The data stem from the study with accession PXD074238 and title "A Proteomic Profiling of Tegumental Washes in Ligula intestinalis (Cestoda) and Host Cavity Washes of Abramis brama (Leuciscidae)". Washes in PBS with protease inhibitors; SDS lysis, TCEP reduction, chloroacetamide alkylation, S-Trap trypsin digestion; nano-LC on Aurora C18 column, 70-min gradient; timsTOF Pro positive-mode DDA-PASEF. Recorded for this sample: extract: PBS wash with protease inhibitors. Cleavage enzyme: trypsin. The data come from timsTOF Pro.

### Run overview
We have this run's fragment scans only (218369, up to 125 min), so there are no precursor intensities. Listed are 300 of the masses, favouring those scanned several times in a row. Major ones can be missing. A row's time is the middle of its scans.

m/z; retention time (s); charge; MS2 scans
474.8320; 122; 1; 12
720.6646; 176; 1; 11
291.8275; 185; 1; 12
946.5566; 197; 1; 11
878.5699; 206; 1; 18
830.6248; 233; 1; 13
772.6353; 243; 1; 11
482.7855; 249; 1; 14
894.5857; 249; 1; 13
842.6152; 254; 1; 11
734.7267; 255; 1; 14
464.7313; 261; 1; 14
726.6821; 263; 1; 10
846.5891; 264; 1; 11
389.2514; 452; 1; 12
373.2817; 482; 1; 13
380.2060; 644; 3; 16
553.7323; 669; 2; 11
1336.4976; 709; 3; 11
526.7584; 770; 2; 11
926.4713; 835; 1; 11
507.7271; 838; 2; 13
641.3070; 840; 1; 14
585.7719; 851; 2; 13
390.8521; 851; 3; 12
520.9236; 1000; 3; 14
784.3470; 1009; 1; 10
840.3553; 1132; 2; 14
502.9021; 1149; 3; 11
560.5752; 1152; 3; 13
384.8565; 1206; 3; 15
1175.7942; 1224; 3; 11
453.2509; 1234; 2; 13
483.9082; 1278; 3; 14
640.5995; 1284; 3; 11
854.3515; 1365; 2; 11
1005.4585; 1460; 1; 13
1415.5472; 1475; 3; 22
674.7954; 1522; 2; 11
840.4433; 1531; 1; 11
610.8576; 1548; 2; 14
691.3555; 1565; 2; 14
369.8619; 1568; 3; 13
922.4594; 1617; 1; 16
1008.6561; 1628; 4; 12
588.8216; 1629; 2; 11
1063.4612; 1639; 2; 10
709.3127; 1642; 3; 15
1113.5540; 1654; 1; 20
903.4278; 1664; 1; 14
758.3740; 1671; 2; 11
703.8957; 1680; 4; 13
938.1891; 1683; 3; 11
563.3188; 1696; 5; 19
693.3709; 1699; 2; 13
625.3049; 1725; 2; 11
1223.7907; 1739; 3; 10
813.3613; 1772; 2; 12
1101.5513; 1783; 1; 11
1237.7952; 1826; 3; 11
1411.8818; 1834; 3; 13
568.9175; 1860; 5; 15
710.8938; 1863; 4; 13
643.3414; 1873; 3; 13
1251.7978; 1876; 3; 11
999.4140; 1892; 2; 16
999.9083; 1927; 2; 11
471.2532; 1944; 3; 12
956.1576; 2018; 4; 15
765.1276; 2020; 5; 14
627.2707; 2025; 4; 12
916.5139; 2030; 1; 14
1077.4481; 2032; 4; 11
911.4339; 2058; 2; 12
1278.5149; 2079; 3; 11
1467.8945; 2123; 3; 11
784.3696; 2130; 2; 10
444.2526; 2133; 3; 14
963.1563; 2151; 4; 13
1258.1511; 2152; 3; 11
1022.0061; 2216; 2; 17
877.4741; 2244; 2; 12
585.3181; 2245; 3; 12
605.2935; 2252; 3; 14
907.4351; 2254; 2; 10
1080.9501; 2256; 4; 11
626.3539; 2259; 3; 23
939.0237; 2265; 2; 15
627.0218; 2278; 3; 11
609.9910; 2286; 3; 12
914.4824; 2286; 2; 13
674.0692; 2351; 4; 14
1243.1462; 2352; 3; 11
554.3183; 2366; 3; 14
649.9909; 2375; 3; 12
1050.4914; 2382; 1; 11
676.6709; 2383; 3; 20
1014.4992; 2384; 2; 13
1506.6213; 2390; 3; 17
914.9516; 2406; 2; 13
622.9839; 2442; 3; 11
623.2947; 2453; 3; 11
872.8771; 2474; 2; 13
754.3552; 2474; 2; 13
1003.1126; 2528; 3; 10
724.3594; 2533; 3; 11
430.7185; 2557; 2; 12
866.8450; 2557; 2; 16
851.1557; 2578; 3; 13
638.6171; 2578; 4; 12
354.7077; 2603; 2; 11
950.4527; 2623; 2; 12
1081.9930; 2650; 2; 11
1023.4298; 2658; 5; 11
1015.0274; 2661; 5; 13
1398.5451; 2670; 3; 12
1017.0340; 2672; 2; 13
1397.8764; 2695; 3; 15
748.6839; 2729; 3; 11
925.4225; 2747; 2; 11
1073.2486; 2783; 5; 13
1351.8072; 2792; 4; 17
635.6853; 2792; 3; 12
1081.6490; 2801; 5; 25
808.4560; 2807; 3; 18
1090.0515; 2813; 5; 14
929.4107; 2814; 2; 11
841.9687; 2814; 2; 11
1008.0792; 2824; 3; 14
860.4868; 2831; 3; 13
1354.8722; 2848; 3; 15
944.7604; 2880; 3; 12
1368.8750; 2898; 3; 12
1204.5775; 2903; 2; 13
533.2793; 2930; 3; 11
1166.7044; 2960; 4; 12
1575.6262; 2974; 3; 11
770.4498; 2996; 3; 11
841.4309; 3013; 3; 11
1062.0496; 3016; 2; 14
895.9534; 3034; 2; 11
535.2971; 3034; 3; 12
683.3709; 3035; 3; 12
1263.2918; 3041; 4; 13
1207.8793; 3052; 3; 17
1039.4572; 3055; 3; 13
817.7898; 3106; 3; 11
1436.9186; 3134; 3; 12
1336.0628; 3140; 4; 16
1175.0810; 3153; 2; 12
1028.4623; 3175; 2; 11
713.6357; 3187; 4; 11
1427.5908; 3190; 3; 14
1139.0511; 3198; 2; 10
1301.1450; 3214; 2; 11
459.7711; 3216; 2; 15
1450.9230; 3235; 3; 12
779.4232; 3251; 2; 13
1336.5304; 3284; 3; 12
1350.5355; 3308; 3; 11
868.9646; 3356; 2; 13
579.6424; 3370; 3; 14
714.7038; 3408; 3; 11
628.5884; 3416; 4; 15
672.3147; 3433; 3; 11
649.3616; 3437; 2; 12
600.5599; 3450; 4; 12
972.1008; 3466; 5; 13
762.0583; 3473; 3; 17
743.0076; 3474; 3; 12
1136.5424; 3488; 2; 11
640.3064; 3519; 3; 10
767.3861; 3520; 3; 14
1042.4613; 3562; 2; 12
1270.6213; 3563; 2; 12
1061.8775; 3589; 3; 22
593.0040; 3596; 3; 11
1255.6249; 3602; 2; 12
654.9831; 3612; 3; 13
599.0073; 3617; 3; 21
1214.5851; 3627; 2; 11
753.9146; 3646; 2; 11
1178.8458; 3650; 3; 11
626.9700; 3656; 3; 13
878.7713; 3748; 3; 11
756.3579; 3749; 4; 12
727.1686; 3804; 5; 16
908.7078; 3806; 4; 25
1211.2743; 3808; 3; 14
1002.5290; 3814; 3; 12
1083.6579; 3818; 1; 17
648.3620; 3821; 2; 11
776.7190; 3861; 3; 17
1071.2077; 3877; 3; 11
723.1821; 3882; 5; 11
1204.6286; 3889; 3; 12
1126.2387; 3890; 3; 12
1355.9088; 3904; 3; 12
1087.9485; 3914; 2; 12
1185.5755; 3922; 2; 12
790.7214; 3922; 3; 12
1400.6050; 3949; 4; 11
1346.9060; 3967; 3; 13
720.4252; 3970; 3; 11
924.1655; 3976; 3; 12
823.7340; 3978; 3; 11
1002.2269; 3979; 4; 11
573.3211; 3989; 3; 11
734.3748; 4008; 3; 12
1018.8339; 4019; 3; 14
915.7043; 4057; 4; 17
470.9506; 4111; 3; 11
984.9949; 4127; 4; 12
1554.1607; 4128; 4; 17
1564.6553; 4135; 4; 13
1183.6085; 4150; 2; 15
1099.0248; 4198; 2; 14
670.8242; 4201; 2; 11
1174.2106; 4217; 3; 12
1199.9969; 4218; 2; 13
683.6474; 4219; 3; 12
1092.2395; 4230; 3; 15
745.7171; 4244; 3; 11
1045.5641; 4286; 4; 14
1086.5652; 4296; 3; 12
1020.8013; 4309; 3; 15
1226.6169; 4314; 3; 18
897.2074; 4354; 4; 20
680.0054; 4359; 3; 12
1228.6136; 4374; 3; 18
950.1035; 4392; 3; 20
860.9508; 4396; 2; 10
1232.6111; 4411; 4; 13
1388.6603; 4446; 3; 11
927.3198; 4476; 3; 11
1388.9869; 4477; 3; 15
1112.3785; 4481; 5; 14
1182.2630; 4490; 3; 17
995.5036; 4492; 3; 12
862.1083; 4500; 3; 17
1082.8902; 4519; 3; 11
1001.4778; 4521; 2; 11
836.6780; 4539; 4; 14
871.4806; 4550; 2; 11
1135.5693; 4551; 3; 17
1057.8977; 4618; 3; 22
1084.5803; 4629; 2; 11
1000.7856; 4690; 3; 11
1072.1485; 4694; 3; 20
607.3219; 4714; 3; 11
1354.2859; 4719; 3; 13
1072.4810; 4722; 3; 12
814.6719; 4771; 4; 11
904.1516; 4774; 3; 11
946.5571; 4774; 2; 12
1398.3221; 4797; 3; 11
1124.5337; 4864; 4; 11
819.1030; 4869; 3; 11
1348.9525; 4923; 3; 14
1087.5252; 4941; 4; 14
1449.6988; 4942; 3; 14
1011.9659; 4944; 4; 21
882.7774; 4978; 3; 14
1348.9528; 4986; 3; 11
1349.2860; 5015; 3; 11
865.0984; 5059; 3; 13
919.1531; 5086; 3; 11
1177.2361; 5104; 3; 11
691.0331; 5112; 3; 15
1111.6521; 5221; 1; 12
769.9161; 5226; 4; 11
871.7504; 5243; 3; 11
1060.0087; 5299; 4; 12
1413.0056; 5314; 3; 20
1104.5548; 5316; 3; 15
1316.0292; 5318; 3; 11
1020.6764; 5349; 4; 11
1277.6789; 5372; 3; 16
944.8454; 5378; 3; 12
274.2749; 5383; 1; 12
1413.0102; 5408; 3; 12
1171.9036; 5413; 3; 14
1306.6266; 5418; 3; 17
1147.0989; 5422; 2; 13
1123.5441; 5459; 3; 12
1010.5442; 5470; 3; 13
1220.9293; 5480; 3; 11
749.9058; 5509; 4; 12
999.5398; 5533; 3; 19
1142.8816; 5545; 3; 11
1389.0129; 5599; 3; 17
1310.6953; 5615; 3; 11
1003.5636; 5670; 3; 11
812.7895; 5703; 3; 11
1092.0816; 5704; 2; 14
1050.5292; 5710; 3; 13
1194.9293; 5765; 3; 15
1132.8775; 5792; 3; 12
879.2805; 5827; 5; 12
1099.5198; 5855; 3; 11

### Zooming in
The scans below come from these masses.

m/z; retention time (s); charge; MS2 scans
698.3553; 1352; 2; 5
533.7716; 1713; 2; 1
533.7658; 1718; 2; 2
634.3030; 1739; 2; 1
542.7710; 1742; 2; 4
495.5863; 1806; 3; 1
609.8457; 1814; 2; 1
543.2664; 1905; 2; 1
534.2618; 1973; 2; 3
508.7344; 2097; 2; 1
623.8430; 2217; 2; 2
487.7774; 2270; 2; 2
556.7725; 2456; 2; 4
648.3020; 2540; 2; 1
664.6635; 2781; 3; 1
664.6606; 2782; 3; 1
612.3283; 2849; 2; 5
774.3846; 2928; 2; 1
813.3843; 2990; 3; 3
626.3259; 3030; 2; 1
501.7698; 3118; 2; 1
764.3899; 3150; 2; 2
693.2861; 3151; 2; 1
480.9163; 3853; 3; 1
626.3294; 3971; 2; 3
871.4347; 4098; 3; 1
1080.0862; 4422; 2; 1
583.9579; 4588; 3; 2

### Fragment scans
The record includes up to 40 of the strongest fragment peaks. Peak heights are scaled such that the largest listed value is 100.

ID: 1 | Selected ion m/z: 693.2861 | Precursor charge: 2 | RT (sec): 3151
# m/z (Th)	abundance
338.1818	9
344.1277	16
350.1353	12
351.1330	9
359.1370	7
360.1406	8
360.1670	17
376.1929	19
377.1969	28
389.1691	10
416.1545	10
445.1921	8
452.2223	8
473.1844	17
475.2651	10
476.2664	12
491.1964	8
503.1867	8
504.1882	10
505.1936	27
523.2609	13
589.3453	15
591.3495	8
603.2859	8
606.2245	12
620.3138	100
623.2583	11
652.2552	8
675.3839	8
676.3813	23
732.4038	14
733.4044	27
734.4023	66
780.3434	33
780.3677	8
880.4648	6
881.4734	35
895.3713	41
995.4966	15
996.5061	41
Annotated peaks: y2 +YR (338.18), y3 +N (452.22), y4 +A (523.26), y5 +P (620.31), y6 +C[+57.0215] (780.34), y7 +D (895.37), b3 +C[+39.9949]LS (344.13), b4 +F (491.20), b5 +D (606.22), y5-NH3 (603.29), b4-H2O (473.18), int(SFD) (350.14)
Assignment: C[+39.9949]LSFDC[+57.0215]PANYR, 0.70

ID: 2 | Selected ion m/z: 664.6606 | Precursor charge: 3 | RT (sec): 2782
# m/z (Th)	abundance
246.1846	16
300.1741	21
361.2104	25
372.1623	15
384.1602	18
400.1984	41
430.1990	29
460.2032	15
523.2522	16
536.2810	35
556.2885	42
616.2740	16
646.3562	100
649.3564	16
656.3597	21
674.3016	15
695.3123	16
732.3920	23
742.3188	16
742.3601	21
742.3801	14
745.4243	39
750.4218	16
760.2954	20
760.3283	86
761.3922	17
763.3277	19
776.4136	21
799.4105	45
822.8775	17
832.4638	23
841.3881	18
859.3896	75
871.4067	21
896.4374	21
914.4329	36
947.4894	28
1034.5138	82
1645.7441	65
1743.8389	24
Annotated peaks: y2 +VK (246.18), y3 +D (361.21), y5 +WV (646.36), y6 +V (745.42), y7 +S (832.46), y8 +D (947.49), y9 +S (1034.51), b3 +YHV (400.20), b7 (760.33), b8 +V (859.39), b8++ (430.20), b10++ +VS (523.25), b7-H2O (742.32), b8-H2O (841.39), b17-H2O++ (914.43)
Assignment: YHVGSSEVVSDSVWVDVK, 0.99

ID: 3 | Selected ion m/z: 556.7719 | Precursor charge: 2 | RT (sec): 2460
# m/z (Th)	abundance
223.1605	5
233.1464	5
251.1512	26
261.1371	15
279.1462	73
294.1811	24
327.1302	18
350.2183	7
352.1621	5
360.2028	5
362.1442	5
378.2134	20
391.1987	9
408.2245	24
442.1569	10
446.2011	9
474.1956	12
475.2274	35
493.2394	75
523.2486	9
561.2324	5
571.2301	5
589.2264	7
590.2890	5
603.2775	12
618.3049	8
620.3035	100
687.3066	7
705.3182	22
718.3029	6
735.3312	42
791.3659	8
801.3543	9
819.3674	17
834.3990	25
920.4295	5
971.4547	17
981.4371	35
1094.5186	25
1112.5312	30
Annotated peaks: y2 +FK (294.18), y3 +N (408.22), y4 +D (523.25), y5 +P (620.30), y6 +D (735.33), y7 +V (834.40), y8 +H (971.45), b2 +[+27.9949]-LH (279.15), b3 +V (378.21), b4 +D (493.24), b5 +P (590.29), b6 +D (705.32), b7 +N (819.37), y3-NH3 (391.20), y5-NH3 (603.28), y6-NH3 (718.30), b2-H2O (261.14), b3-H2O (360.20), b4-H2O (475.23), b6-H2O (687.31), b7-H2O (801.35), a2 (251.15), a3 (350.22), a7 (791.37), parent (1112.53), int(PDN) (327.13), int(HVD) (352.16), int(DPDN) (442.16), int(PDNF) (474.20)
Assignment: [+27.9949]-LHVDPDNFK, 0.90

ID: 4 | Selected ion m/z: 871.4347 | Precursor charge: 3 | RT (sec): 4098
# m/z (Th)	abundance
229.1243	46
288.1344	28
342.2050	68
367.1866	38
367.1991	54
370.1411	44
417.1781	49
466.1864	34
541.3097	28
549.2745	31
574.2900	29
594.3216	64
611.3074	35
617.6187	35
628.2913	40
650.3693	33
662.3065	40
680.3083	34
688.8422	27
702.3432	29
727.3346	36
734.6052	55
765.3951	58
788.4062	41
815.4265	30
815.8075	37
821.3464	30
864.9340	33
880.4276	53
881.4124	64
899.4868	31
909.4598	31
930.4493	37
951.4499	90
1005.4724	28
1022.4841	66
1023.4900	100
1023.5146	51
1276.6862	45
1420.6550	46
Annotated peaks: y3 +GYK (367.20), y5 +VQ (594.32), y7 +GN (765.40), y8 +D (880.43), y9 +A (951.45), y10 +A (1022.48), b3 +LID (342.21), b7 (788.41), y10-NH3 (1005.47), y13-H2O (1420.66), int(TWE) (417.18)
Assignment: LIDPTFTTLTATWEAADGNVQGYK, 0.90

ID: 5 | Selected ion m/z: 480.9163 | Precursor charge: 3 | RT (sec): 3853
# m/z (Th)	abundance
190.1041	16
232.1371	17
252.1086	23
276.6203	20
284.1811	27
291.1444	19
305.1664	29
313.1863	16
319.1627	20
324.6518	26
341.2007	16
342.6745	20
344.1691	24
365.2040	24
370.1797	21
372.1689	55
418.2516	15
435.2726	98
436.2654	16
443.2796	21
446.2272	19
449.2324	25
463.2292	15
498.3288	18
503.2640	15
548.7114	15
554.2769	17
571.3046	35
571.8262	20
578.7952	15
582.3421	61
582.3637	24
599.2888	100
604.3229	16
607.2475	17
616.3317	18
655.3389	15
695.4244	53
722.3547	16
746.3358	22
Annotated peaks: y3 +LFR (435.27), y4 +F (582.34), y5 +L (695.42), b3 +SFH (372.17), b5 +LN (599.29), b6 +M[+15.9949] (746.34), y2-NH3 (305.17), y3-NH3 (418.25), b5-H2O++ (291.14), a3 (344.17), a5 (571.30)
Assignment: SFHLNM[+15.9949]LFLFR, 0.75

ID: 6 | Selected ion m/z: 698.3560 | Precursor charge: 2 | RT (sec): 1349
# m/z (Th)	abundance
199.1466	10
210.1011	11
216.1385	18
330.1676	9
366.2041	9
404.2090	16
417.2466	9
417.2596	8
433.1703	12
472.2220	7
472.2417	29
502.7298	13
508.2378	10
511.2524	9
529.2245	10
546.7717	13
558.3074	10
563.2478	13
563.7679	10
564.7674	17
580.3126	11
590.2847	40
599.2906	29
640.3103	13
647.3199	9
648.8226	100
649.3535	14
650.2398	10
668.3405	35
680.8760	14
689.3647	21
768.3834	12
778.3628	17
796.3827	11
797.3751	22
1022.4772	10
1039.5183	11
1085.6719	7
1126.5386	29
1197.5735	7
Annotated peaks: y3 +ELR (417.25), y4 +Y (580.31), y6 +ES (796.38), y8 +DK (1039.52), y9 +S (1126.54), y9++ (563.77), y10 +A (1197.57), y10++ (599.29), y11++ +V (648.82), b2 +VV (199.15), b5 +ASD (472.24), y6-H2O (778.36), y8-NH3 (1022.48), y8-H2O++ (511.25), y10-H2O++ (590.28), y11-NH3++ (640.31), parent-H2O++ (689.36), int(KESY) (508.24)
Assignment: VVASDKESYELR, 0.99

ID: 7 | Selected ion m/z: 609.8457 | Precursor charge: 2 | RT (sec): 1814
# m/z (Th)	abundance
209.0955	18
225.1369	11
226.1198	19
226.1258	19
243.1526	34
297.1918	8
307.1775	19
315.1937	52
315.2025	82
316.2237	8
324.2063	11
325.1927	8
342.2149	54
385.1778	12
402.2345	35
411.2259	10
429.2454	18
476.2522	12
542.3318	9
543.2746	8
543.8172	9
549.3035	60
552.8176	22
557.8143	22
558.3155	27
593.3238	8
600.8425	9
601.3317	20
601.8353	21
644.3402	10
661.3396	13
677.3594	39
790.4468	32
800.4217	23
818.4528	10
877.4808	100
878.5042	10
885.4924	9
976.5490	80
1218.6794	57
Annotated peaks: y3 +PAK (315.20), y4 +S (402.23), y5 +F (549.30), y6 +Q (677.36), y7 +L (790.45), y8 +S (877.48), y9 +V (976.55), y10++ +K (552.82), b3 +NKV (342.21), b4 +S (429.25), b5 +L (542.33), y3-H2O (297.19), y10-H2O++ (543.82), b2-H2O (225.14), b2-NH3 (226.12), b3-H2O (324.21), b3-NH3 (325.19), b7-NH3 (800.42), parent-H2O++ (600.84), parent-NH3++ (601.33), parent (1218.68), int(SLQF) (476.25), parent-NH3++ isotope (601.84)
Assignment: NKVSLQFSPAK, 0.99

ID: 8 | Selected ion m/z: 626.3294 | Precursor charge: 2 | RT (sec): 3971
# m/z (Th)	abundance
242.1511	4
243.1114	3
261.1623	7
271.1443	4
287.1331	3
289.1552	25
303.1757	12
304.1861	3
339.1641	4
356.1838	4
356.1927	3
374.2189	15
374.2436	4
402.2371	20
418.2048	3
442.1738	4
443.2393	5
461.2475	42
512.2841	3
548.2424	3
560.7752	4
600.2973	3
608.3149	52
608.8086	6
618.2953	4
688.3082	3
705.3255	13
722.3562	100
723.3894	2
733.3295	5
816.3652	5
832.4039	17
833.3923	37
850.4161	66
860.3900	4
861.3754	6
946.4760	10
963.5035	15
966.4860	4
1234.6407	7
Annotated peaks: y3 +GAR (303.18), y4 +A (374.22), y5 +S (461.25), y6 +F (608.31), y7 +N (722.36), y8 +Q (850.42), y9 +L (963.50), b2 +[+27.9949]-LF (289.16), b3 +L (402.24), y5-H2O (443.24), y7-NH3 (705.33), y8-H2O (832.40), y8-NH3 (833.39), y9-NH3 (946.48), b2-H2O (271.14), b4-H2O (512.28), a2 (261.16), a3 (374.24), int(LQ) (242.15), int(SAGA) (287.13), int(LQN) (356.19)
Assignment: [+27.9949]-LFLQNFSAGAR, 0.85

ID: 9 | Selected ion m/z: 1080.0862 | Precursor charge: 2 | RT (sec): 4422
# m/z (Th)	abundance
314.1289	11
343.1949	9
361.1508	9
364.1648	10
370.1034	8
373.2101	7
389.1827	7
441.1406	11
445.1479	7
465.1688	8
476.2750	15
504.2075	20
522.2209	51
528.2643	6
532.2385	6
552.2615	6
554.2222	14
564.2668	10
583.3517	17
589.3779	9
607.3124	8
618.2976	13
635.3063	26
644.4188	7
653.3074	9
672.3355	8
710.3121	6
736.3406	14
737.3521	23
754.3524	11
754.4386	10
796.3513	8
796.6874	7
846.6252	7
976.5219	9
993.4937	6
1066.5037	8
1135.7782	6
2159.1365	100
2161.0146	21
Annotated peaks: y4 (476.28), y5 +L (589.38), b6 (653.31), b7 +T (754.35), b5-H2O (522.22), b6-H2O (635.31), b7-H2O (736.34), int(LTTG) (373.21), int(PTDIT) (528.26)
Assignment: EPPTDITPTFLTTGVLSTLR, 0.60

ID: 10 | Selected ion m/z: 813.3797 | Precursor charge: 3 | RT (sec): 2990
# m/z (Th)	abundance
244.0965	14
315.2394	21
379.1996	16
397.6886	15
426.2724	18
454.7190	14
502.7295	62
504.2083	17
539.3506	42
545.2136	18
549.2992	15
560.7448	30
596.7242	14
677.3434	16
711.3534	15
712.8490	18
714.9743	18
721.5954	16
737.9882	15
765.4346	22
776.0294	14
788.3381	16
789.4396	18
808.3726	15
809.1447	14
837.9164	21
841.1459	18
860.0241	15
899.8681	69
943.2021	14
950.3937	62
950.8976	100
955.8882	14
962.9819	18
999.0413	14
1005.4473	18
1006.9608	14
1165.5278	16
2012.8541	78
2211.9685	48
Annotated peaks: y5 (677.34), y8++ +PDD (502.73), y15++ (899.87), y16++ +T (950.39), y17 +L (2012.85), y19 +AQ (2211.97), y19+++ (737.99), b4 (426.27), b5 +L (539.35), y16++ isotope (950.90)
Assignment: ILAQLTGTDFMQDPDDENMKR, 0.90

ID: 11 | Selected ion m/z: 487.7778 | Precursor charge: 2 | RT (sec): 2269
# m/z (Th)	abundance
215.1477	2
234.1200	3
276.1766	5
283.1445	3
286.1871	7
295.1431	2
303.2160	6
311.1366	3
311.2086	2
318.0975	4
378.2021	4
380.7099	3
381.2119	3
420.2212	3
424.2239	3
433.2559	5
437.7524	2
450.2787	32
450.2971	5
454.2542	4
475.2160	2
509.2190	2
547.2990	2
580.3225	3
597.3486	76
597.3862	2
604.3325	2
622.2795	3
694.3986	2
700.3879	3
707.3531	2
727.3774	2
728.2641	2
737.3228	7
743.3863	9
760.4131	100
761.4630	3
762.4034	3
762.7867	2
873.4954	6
Annotated peaks: y2 +KR (303.22), y3 +F (450.28), y4 +F (597.35), y5 +Y (760.41), y5++ (380.71), y6 +L (873.50), b3 +TLY (378.20), y2-NH3 (286.19), y3-NH3 (433.26), y4-NH3 (580.32), y5-NH3 (743.39), int(YF-CO) (283.14), int(FF) (295.14), int(YF) (311.14), int(LYF) (424.22)
Assignment: TLYFFKR, 0.95

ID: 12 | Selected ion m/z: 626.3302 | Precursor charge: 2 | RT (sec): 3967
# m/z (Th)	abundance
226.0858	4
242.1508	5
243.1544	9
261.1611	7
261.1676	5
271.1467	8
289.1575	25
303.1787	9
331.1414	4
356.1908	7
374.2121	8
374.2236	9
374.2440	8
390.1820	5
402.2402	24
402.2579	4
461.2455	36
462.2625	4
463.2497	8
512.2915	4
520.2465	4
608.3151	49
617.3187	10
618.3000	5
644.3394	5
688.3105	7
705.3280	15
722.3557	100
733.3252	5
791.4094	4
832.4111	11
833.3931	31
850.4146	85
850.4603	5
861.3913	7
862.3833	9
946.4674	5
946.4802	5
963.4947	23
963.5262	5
The same precursor as scan 8 and at about the same time. Recurring here: scan 8's b3, y3, y4, y5, y6, y7, y8 and y9.
Annotated peaks: y3 +GAR (303.18), y4 +A (374.21), y5 +S (461.25), y6 +F (608.32), y7 +N (722.36), y8 +Q (850.41), y9 +L (963.49), b2 +[+27.9949]-LF (289.16), b3 +L (402.24), b5 +QN (644.34), b6 +F (791.41), y7-NH3 (705.33), y8-H2O (832.41), y8-NH3 (833.39), y9-NH3 (946.48), b2-H2O (271.15), b4-H2O (512.29), a2 (261.16), a3 (374.24), parent-H2O++ (617.32), int(LQ) (242.15), int(LQN) (356.19)
Assignment: [+27.9949]-LFLQNFSAGAR, 0.85

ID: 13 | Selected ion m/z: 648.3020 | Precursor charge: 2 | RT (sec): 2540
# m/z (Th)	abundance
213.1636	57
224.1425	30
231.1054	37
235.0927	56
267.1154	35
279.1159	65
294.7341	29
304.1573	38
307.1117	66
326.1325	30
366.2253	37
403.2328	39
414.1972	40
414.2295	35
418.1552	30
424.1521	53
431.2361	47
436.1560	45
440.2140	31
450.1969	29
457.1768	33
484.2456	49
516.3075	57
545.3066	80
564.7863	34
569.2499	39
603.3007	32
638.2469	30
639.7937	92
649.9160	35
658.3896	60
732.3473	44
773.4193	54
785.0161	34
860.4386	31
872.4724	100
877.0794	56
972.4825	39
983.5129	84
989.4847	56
Annotated peaks: y3 +QQK (403.23), y4 +L (516.31), y7 +TEN (860.44), y8 +E (989.48), b2 +[+27.9949]-MF (307.11), b3 +E (436.16), y8-NH3 (972.48), a2 (279.12), parent-NH3++ (639.79)
Assignment: [+27.9949]-MFETENLQQK, 0.35

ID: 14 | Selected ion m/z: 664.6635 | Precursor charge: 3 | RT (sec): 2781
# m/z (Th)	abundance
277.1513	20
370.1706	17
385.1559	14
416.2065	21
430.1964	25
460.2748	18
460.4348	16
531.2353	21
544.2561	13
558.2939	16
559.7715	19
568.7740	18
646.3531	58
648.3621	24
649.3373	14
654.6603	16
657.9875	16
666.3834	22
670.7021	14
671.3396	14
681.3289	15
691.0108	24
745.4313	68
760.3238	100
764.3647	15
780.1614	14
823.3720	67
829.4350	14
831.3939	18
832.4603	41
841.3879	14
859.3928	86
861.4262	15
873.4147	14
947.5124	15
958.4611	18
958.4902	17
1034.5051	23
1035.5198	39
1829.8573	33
Same precursor as scan 2 and at about the same time. The peaks in common include that scan's b7, b8, b8++, y5, y6, y7 and y9.
Annotated peaks: y4 (460.27), y5 +W (646.35), y6 +V (745.43), y7 +S (832.46), y9 +SD (1034.51), b5 (544.26), b7 +SE (760.32), b8 +V (859.39), b8++ (430.20), b9 +V (958.46), y10-H2O++ (558.29), b8-H2O (841.39), a8 (831.39)
Assignment: YHVGSSEVVSDSVWVDVK, 0.90

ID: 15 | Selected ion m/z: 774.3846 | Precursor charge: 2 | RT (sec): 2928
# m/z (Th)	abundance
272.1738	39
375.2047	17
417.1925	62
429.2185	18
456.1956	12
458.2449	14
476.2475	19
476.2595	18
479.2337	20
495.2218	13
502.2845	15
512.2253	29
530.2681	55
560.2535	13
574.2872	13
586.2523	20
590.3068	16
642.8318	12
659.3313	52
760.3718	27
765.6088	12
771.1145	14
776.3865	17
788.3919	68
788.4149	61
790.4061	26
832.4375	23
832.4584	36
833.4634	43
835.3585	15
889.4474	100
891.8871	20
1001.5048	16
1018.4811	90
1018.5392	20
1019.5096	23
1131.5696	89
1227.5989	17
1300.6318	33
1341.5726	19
Annotated peaks: y4 (476.26), y5 +N (590.31), y7 +PT (788.39), y8 +T (889.45), y9 +E (1018.48), y10 +I (1131.57), b3 +MVW (417.19), b5 +IE (659.33), b6 +T (760.37), y4-H2O (458.24), y11-NH3 (1300.63)
Assignment: MVWIETPTNPTMK, 0.99

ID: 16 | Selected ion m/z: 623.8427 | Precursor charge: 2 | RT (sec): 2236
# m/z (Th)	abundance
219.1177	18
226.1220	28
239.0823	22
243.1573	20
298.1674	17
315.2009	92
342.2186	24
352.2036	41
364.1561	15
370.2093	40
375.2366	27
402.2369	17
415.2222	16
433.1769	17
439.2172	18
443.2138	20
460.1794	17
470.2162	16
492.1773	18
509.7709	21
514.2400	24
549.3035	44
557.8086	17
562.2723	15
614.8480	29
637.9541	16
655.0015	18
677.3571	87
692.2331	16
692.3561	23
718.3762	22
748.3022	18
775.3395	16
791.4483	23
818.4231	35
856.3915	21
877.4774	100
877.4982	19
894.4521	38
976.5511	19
Against scan 7, this peptide measures about 27.99 Da heavier. Recurring here: that scan's y3, y4, y5, y6, y8 and y9. Moved by the same mass: that scan's b3 to 370.21.
Annotated peaks: y3 +PAK (315.20), y4 +S (402.24), y5 +F (549.30), y6 +Q (677.36), y8 +SL (877.48), y9 +V (976.55), b3 +[+27.9949]-NKV (370.21), b3-H2O (352.20), a3 (342.22), parent-H2O++ (614.85)
Assignment: [+27.9949]-NKVSLQFSPAK, 0.75 or NK[+27.9949]VSLQFSPAK, 0.10

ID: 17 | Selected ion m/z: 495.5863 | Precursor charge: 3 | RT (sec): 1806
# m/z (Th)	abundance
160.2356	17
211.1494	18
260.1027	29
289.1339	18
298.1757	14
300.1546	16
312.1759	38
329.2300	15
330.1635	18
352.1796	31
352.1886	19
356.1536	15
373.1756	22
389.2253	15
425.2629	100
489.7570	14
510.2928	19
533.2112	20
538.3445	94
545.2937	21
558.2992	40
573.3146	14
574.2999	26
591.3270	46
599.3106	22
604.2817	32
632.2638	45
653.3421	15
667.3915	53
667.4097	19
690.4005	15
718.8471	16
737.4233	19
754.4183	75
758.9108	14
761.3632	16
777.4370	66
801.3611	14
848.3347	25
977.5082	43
Annotated peaks: y2 +HR (312.18), y3 +I (425.26), y4 +L (538.34), y5 +E (667.39), y6 +S (754.42), b2 +VC[+57.0215] (260.10), b5 +KED (632.26), int(SEL) (330.16)
Assignment: VC[+57.0215]KEDVSELIHR, 0.99

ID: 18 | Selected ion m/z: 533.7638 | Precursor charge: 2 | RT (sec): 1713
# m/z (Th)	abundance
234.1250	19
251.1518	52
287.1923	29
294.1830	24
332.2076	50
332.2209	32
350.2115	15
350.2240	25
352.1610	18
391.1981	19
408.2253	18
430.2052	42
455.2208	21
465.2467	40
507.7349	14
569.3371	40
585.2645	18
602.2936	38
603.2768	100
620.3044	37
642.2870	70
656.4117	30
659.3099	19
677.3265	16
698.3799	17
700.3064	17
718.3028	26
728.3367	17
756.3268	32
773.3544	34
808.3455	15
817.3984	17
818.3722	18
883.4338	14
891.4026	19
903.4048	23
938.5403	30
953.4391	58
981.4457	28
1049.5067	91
Relative to scan 3, the neutral mass is about 46.02 Da lighter. Recurring here: that scan's y2 and y3. Shifted by that mass: that scan's b6 to 659.31, b7 to 773.35.
Annotated peaks: y2 +FK (294.18), y3 +N (408.23), y5 +PD[-18.0106] (602.29), y8 +HVD (953.44), b2 +LH (251.15), b3 +V (350.22), b4 +D (465.25), b6 +PD[-18.0106] (659.31), b7 +N (773.35), y3-NH3 (391.20), y5-NH3 (585.26), y6-NH3 (700.31), b3-H2O (332.21), b7-NH3 (756.33), b8-NH3 (903.40), int(HVD) (352.16)
Assignment: LHVDPD[-18.0106]NFK, 0.80 or LHVD[-18.0106]PDNFK, 0.05

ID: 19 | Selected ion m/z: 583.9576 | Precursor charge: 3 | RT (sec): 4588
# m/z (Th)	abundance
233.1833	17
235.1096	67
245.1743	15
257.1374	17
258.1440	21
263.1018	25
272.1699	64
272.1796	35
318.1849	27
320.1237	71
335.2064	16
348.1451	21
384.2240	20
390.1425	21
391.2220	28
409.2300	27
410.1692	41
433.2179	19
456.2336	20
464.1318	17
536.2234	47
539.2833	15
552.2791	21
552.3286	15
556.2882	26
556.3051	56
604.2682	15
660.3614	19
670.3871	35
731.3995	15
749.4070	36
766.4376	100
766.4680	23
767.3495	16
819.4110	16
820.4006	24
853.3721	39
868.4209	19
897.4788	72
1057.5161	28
Annotated peaks: y2 +PR (272.17), y3 +H (409.23), y4 +F (556.31), y6 +PL (766.44), y7 +M (897.48), y8 +C[+57.0215] (1057.52), b3 +LGF (318.18), y3-H2O (391.22), y6-NH3 (749.41), int(GFD) (320.12), int(FDF) (410.17)
Assignment: LGFDFLC[+57.0215]MPLFHPR, 0.99

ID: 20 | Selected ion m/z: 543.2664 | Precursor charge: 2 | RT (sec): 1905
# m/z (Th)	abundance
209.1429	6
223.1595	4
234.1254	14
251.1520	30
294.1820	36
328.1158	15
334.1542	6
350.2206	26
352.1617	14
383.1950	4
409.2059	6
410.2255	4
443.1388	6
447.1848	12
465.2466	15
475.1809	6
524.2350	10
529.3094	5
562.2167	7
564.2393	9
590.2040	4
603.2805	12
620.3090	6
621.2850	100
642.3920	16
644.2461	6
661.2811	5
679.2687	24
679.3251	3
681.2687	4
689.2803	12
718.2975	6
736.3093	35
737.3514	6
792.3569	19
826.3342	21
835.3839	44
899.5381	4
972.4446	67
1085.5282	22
Annotated peaks: y2 +FK (294.18), y3 +N[+0.9840] (409.21), y4 +D (524.24), y5 +P (621.29), y6 +D (736.31), y7 +V (835.38), y8 +H (972.44), b2 +LH (251.15), b3 +V (350.22), b4 +D (465.25), b7 +PDN[+0.9840] (792.36), y5-H2O (603.28), y6-H2O (718.30), a2 (223.16), parent (1085.53), int(DPD) (328.12), int(HVD) (352.16), int(DPDN[+0.9840]) (443.14), int(PDN[+0.9840]F) (475.18)
Assignment: LHVDPDN[+0.9840]FK, 0.99

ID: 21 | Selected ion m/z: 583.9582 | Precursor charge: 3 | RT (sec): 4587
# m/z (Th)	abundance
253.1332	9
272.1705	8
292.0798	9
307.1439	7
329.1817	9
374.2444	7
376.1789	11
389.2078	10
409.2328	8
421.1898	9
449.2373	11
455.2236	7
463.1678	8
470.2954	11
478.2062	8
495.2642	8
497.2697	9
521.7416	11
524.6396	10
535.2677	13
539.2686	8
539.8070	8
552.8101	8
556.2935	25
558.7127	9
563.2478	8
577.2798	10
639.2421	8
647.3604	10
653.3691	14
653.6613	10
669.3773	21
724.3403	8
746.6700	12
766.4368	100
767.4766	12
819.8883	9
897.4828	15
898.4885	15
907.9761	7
The same precursor as scan 19 and at about the same time. Shared peaks include scan 19's y2, y3, y4, y6 and y7.
Annotated peaks: y2 +PR (272.17), y3 +H (409.23), y4 +F (556.29), y5 +L (669.38), y6 +P (766.44), y7 +M (897.48), y7++ (449.24), y4-NH3 (539.27), y9-NH3++ (577.28), int(FLC[+57.0215]) (421.19), y7 isotope (898.49)
Assignment: LGFDFLC[+57.0215]MPLFHPR, 0.90

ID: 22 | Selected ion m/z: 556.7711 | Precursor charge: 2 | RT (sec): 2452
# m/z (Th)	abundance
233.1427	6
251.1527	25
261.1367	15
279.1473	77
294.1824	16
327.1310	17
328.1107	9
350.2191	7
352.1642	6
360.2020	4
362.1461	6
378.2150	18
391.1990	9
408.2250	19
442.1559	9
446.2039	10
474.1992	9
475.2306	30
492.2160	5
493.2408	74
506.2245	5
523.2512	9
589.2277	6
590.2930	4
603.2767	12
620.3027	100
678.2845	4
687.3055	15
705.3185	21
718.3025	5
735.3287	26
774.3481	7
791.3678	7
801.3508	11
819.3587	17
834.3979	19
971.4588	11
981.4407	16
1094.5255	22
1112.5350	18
Same precursor as scan 3 and at about the same time. Recurring here: that scan's b7, y2, y3, y4, y5, y6, y7 and y8.
Annotated peaks: y2 +FK (294.18), y3 +N (408.23), y4 +D (523.25), y5 +P (620.30), y6 +D (735.33), y7 +V (834.40), y8 +H (971.46), b2 +[+27.9949]-LH (279.15), b3 +V (378.22), b4 +D (493.24), b5 +P (590.29), b6 +D (705.32), b7 +N (819.36), y3-NH3 (391.20), y4-NH3 (506.22), y5-NH3 (603.28), y6-NH3 (718.30), b2-H2O (261.14), b3-H2O (360.20), b4-H2O (475.23), b6-H2O (687.31), b7-H2O (801.35), a2 (251.15), a3 (350.22), a7 (791.37), parent (1112.54), int(PDN) (327.13), int(HVD) (352.16), int(DPDN) (442.16), int(PDNF) (474.20)
Assignment: [+27.9949]-LHVDPDNFK, 0.90

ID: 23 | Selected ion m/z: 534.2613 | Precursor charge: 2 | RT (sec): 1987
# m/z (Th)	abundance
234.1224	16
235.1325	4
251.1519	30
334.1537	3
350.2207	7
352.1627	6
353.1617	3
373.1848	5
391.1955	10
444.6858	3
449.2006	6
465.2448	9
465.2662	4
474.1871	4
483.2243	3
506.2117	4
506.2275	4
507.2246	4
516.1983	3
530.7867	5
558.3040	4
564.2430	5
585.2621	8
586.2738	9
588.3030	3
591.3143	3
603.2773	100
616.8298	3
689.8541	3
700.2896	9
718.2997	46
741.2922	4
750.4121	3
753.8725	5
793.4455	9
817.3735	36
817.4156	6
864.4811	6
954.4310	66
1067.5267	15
Compared with scan 20, the neutral mass is about 18.01 Da lighter. Shared peaks include scan 20's b2, b3 and b4. Shifted by that mass: scan 20's y3 to 391.20, y4 to 506.23, y5 to 603.28, y6 to 718.30, y7 to 817.37.
Annotated peaks: y3 +N[-17.0265]FK (391.20), y4 +D (506.23), y5 +P (603.28), y6 +D (718.30), y7 +V (817.37), y8 +H (954.43), b2 +LH (251.15), b3 +V (350.22), b4 +D (465.24), y3-H2O (373.18), y5-H2O (585.26), y6-H2O (700.29), int(HVD) (352.16)
Assignment: LHVDPDN[-17.0265]FK, 0.70

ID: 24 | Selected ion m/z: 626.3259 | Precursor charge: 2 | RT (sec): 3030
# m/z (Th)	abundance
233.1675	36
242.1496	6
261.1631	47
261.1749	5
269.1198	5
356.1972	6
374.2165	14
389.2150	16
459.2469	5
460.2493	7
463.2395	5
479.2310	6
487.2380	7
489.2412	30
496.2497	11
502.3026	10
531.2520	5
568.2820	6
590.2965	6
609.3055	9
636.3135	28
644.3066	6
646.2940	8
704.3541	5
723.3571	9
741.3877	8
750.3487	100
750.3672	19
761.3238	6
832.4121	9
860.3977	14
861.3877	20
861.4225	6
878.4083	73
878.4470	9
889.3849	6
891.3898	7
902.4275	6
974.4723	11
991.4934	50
Annotated peaks: y4 (374.22), y5 +S[+27.9949] (489.24), y6 +F (636.31), y7 +N (750.35), y8 +Q (878.41), y9 +L (991.49), y9++ (496.25), b2 +LF (261.16), b4 +LQ (502.30), b7 +NFS[+27.9949] (878.45), y8-H2O (860.40), y8-NH3 (861.39), y9-NH3 (974.47), y9-H2O++ (487.24), b7-NH3 (861.42), a2 (233.17), int(LQ) (242.15), int(FLQ) (389.22)
Assignment: LFLQNFS[+27.9949]AGAR, 0.90

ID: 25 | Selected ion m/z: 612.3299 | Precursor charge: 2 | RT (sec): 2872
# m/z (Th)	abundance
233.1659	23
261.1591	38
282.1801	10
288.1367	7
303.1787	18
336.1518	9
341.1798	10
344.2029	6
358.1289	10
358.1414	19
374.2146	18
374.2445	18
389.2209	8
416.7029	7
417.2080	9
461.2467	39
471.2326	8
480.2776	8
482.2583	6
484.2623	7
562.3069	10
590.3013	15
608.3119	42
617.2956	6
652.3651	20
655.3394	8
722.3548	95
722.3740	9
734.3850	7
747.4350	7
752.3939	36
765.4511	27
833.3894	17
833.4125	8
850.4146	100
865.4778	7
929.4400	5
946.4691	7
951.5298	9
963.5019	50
Compared with scan 24, the neutral mass is about 27.99 Da lighter. The peaks in common include scan 24's b2 and y4. Shifted by that mass: that scan's y5 to 461.25, y6 to 608.31, y7 to 722.35, y8 to 850.41, y9 to 963.50.
Annotated peaks: y3 +GAR (303.18), y4 +A (374.21), y5 +S (461.25), y6 +F (608.31), y7 +N (722.35), y8 +Q (850.41), y9 +L (963.50), y9++ (482.26), b2 +LF (261.16), b3 +L (374.24), y6-H2O (590.30), y8-NH3 (833.39), y8-H2O++ (416.70), y9-NH3 (946.47), b7-NH3 (833.41), a2 (233.17), int(FLQ) (389.22)
Assignment: LFLQNFSAGAR, 0.99

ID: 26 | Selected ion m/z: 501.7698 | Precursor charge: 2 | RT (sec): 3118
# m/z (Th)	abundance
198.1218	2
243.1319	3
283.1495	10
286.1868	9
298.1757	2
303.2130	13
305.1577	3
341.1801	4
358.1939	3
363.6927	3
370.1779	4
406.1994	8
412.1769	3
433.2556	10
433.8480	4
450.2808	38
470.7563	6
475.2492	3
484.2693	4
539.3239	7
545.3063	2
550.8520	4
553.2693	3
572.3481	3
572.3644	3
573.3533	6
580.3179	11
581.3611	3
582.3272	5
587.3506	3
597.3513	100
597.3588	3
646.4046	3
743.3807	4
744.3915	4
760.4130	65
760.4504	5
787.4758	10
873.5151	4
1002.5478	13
Against scan 11, the neutral mass is about 27.98 Da heavier. Recurring here: that scan's y2, y3, y4, y5 and y6.
Annotated peaks: y2 +KR (303.21), y3 +F (450.28), y4 +F (597.35), y5 +Y (760.41), y6 +L (873.52), b2 +[+27.9949]-TL (243.13), b3 +Y (406.20), b4 +F (553.27), y2-NH3 (286.19), y3-NH3 (433.26), y4-NH3 (580.32), y5-NH3 (743.38)
Assignment: [+27.9949]-TLYFFKR, 0.85

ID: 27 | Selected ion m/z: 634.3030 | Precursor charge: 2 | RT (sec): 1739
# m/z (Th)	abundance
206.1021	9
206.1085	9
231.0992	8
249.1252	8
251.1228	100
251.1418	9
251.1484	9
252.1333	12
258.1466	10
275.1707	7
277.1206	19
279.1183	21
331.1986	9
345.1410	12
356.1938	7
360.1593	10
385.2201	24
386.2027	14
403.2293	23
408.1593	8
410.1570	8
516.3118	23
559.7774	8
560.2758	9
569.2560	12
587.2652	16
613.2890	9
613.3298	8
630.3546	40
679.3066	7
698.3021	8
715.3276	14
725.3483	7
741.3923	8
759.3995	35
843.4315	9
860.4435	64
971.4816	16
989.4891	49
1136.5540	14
Annotated peaks: y2 +QK (275.17), y3 +Q (403.23), y4 +L (516.31), y5 +N (630.35), y6 +E (759.40), y7 +T (860.44), y8 +E (989.49), y9 +F (1136.55), b2 +MF (279.12), b3 +E (408.16), y2-NH3 (258.15), y3-H2O (385.22), y3-NH3 (386.20), y5-NH3 (613.33), y6-H2O (741.39), y8-H2O (971.48), y9-H2O++ (559.78), y9-NH3++ (560.28), a2 (251.12), int(ET) (231.10), int(TEN) (345.14), int(NLQ) (356.19)
Assignment: MFETENLQQK, 0.99

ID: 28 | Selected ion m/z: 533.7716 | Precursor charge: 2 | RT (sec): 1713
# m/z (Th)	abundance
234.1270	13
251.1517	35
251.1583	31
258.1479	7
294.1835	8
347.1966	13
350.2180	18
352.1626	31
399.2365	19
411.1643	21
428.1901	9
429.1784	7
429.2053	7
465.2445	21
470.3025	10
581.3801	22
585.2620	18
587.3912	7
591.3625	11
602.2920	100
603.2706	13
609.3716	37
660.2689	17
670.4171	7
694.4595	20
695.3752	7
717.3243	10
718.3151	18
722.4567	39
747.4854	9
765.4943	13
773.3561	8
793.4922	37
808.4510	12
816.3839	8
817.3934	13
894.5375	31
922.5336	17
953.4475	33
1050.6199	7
Compared with scan 20, the neutral mass is about 18.99 Da lighter. The peaks in common include scan 20's b2, b3, b4 and y2. Shifted by that mass: that scan's b7 to 773.36, y5 to 602.29, y6 to 717.32, y7 to 816.38, y8 to 953.45.
Annotated peaks: y2 +FK (294.18), y5 +PD[-18.0106]N (602.29), y6 +D (717.32), y7 +V (816.38), y8 +H (953.45), b2 +LH (251.15), b3 +V (350.22), b4 +D (465.24), b7 +PD[-18.0106]N (773.36), y5-NH3 (585.26), int(HVD) (352.16)
Assignment: LHVDPD[-18.0106]NFK, 0.85

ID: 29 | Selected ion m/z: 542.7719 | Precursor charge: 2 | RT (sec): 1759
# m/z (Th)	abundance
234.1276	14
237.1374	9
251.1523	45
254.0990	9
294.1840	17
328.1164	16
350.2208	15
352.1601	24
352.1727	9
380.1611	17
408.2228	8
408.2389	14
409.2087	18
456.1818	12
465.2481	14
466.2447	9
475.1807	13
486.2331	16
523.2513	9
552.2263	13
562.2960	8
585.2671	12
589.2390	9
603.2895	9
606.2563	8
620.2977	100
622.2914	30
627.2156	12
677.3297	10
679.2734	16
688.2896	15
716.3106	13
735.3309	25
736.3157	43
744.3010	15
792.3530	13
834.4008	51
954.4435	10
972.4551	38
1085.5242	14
Relative to scan 20, this peptide measures about 0.99 Da lighter. Shared peaks include scan 20's b2, b3, b4 and y2. Moved by the same mass: that scan's y3 to 408.22, y4 to 523.25, y5 to 620.30, y6 to 735.33, y7 to 834.40.
Annotated peaks: y2 +FK (294.18), y3 +N (408.22), y4 +D (523.25), y5 +P (620.30), y6 +D (735.33), y7 +V (834.40), y8++ +H (486.23), b2 +LH (251.15), b3 +V (350.22), b4 +D (465.25), b5 +P (562.30), b6 +D (677.33), y8-NH3 (954.44), int(DPD) (328.12), int(HVD) (352.16)
Assignment: LHVDPDNFK, 0.99

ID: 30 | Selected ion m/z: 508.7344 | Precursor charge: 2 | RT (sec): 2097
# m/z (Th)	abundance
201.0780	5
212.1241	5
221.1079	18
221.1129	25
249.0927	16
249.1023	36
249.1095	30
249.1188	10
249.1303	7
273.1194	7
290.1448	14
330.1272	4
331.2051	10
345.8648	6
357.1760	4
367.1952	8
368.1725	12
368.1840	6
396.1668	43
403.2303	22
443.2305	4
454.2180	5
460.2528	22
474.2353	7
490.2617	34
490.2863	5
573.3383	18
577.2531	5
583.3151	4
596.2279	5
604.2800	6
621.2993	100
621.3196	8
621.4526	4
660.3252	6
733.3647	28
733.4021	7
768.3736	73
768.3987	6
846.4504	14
Annotated peaks: y2 +DR (290.14), y3 +I (403.23), y4 +S (490.26), y5 +M (621.30), y6 +F (768.37), b2 +[-17.0265]-QH (249.10), b3 +F (396.17), y2-NH3 (273.12), y5-NH3 (604.28), b5-H2O (596.23), a3 (368.17)
Assignment: [-17.0265]-QHFMSIDR, 0.99

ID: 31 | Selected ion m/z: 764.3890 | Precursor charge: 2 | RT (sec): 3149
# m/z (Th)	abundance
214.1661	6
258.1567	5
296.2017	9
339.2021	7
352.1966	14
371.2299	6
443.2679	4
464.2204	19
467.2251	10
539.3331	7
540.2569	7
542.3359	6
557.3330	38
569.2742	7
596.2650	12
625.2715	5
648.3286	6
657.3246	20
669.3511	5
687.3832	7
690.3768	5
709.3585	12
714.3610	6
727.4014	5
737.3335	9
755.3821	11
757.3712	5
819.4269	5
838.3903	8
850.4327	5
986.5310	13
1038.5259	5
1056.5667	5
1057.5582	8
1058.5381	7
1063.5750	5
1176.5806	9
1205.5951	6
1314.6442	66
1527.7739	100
Annotated peaks: y4 (464.22), y6 +II (690.38), y7 +E (819.43), y10 +DEL (1176.58), y11++ +H (657.32), b3 +TLH (352.20), b4 +D (467.23), b5 +E (596.27), b6 +L (709.36), b7 +E (838.39), y11-H2O++ (648.33), parent-H2O++ (755.38), parent (1527.77)
Assignment: TLHDELEIIEGMK, 0.99

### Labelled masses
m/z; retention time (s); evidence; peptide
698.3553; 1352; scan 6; VVASDKESYELR
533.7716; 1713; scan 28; LHVDPD[-18.0106]NFK
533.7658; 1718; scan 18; LHVDPD[-18.0106]NFK (site uncertain)
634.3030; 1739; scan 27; MFETENLQQK
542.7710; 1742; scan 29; LHVDPDNFK
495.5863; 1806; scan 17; VC[+57.0215]KEDVSELIHR
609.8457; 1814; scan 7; NKVSLQFSPAK
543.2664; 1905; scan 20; LHVDPDN[+0.9840]FK
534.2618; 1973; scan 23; LHVDPDN[-17.0265]FK (uncertain)
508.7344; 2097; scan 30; [-17.0265]-QHFMSIDR
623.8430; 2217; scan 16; [+27.9949]-NKVSLQFSPAK (site uncertain)
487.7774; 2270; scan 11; TLYFFKR
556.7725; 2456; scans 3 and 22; [+27.9949]-LHVDPDNFK
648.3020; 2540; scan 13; [+27.9949]-MFETENLQQK (only a guess)
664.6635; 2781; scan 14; YHVGSSEVVSDSVWVDVK
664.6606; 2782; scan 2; YHVGSSEVVSDSVWVDVK
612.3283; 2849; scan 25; LFLQNFSAGAR
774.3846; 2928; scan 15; MVWIETPTNPTMK
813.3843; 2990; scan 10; ILAQLTGTDFMQDPDDENMKR
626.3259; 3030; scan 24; LFLQNFS[+27.9949]AGAR
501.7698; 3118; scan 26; [+27.9949]-TLYFFKR
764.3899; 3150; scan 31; TLHDELEIIEGMK
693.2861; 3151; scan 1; C[+39.9949]LSFDC[+57.0215]PANYR (uncertain)
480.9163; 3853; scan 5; SFHLNM[+15.9949]LFLFR (uncertain)
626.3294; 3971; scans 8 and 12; [+27.9949]-LFLQNFSAGAR
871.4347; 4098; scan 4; LIDPTFTTLTATWEAADGNVQGYK
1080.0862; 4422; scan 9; EPPTDITPTFLTTGVLSTLR (uncertain)
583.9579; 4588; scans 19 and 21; LGFDFLC[+57.0215]MPLFHPR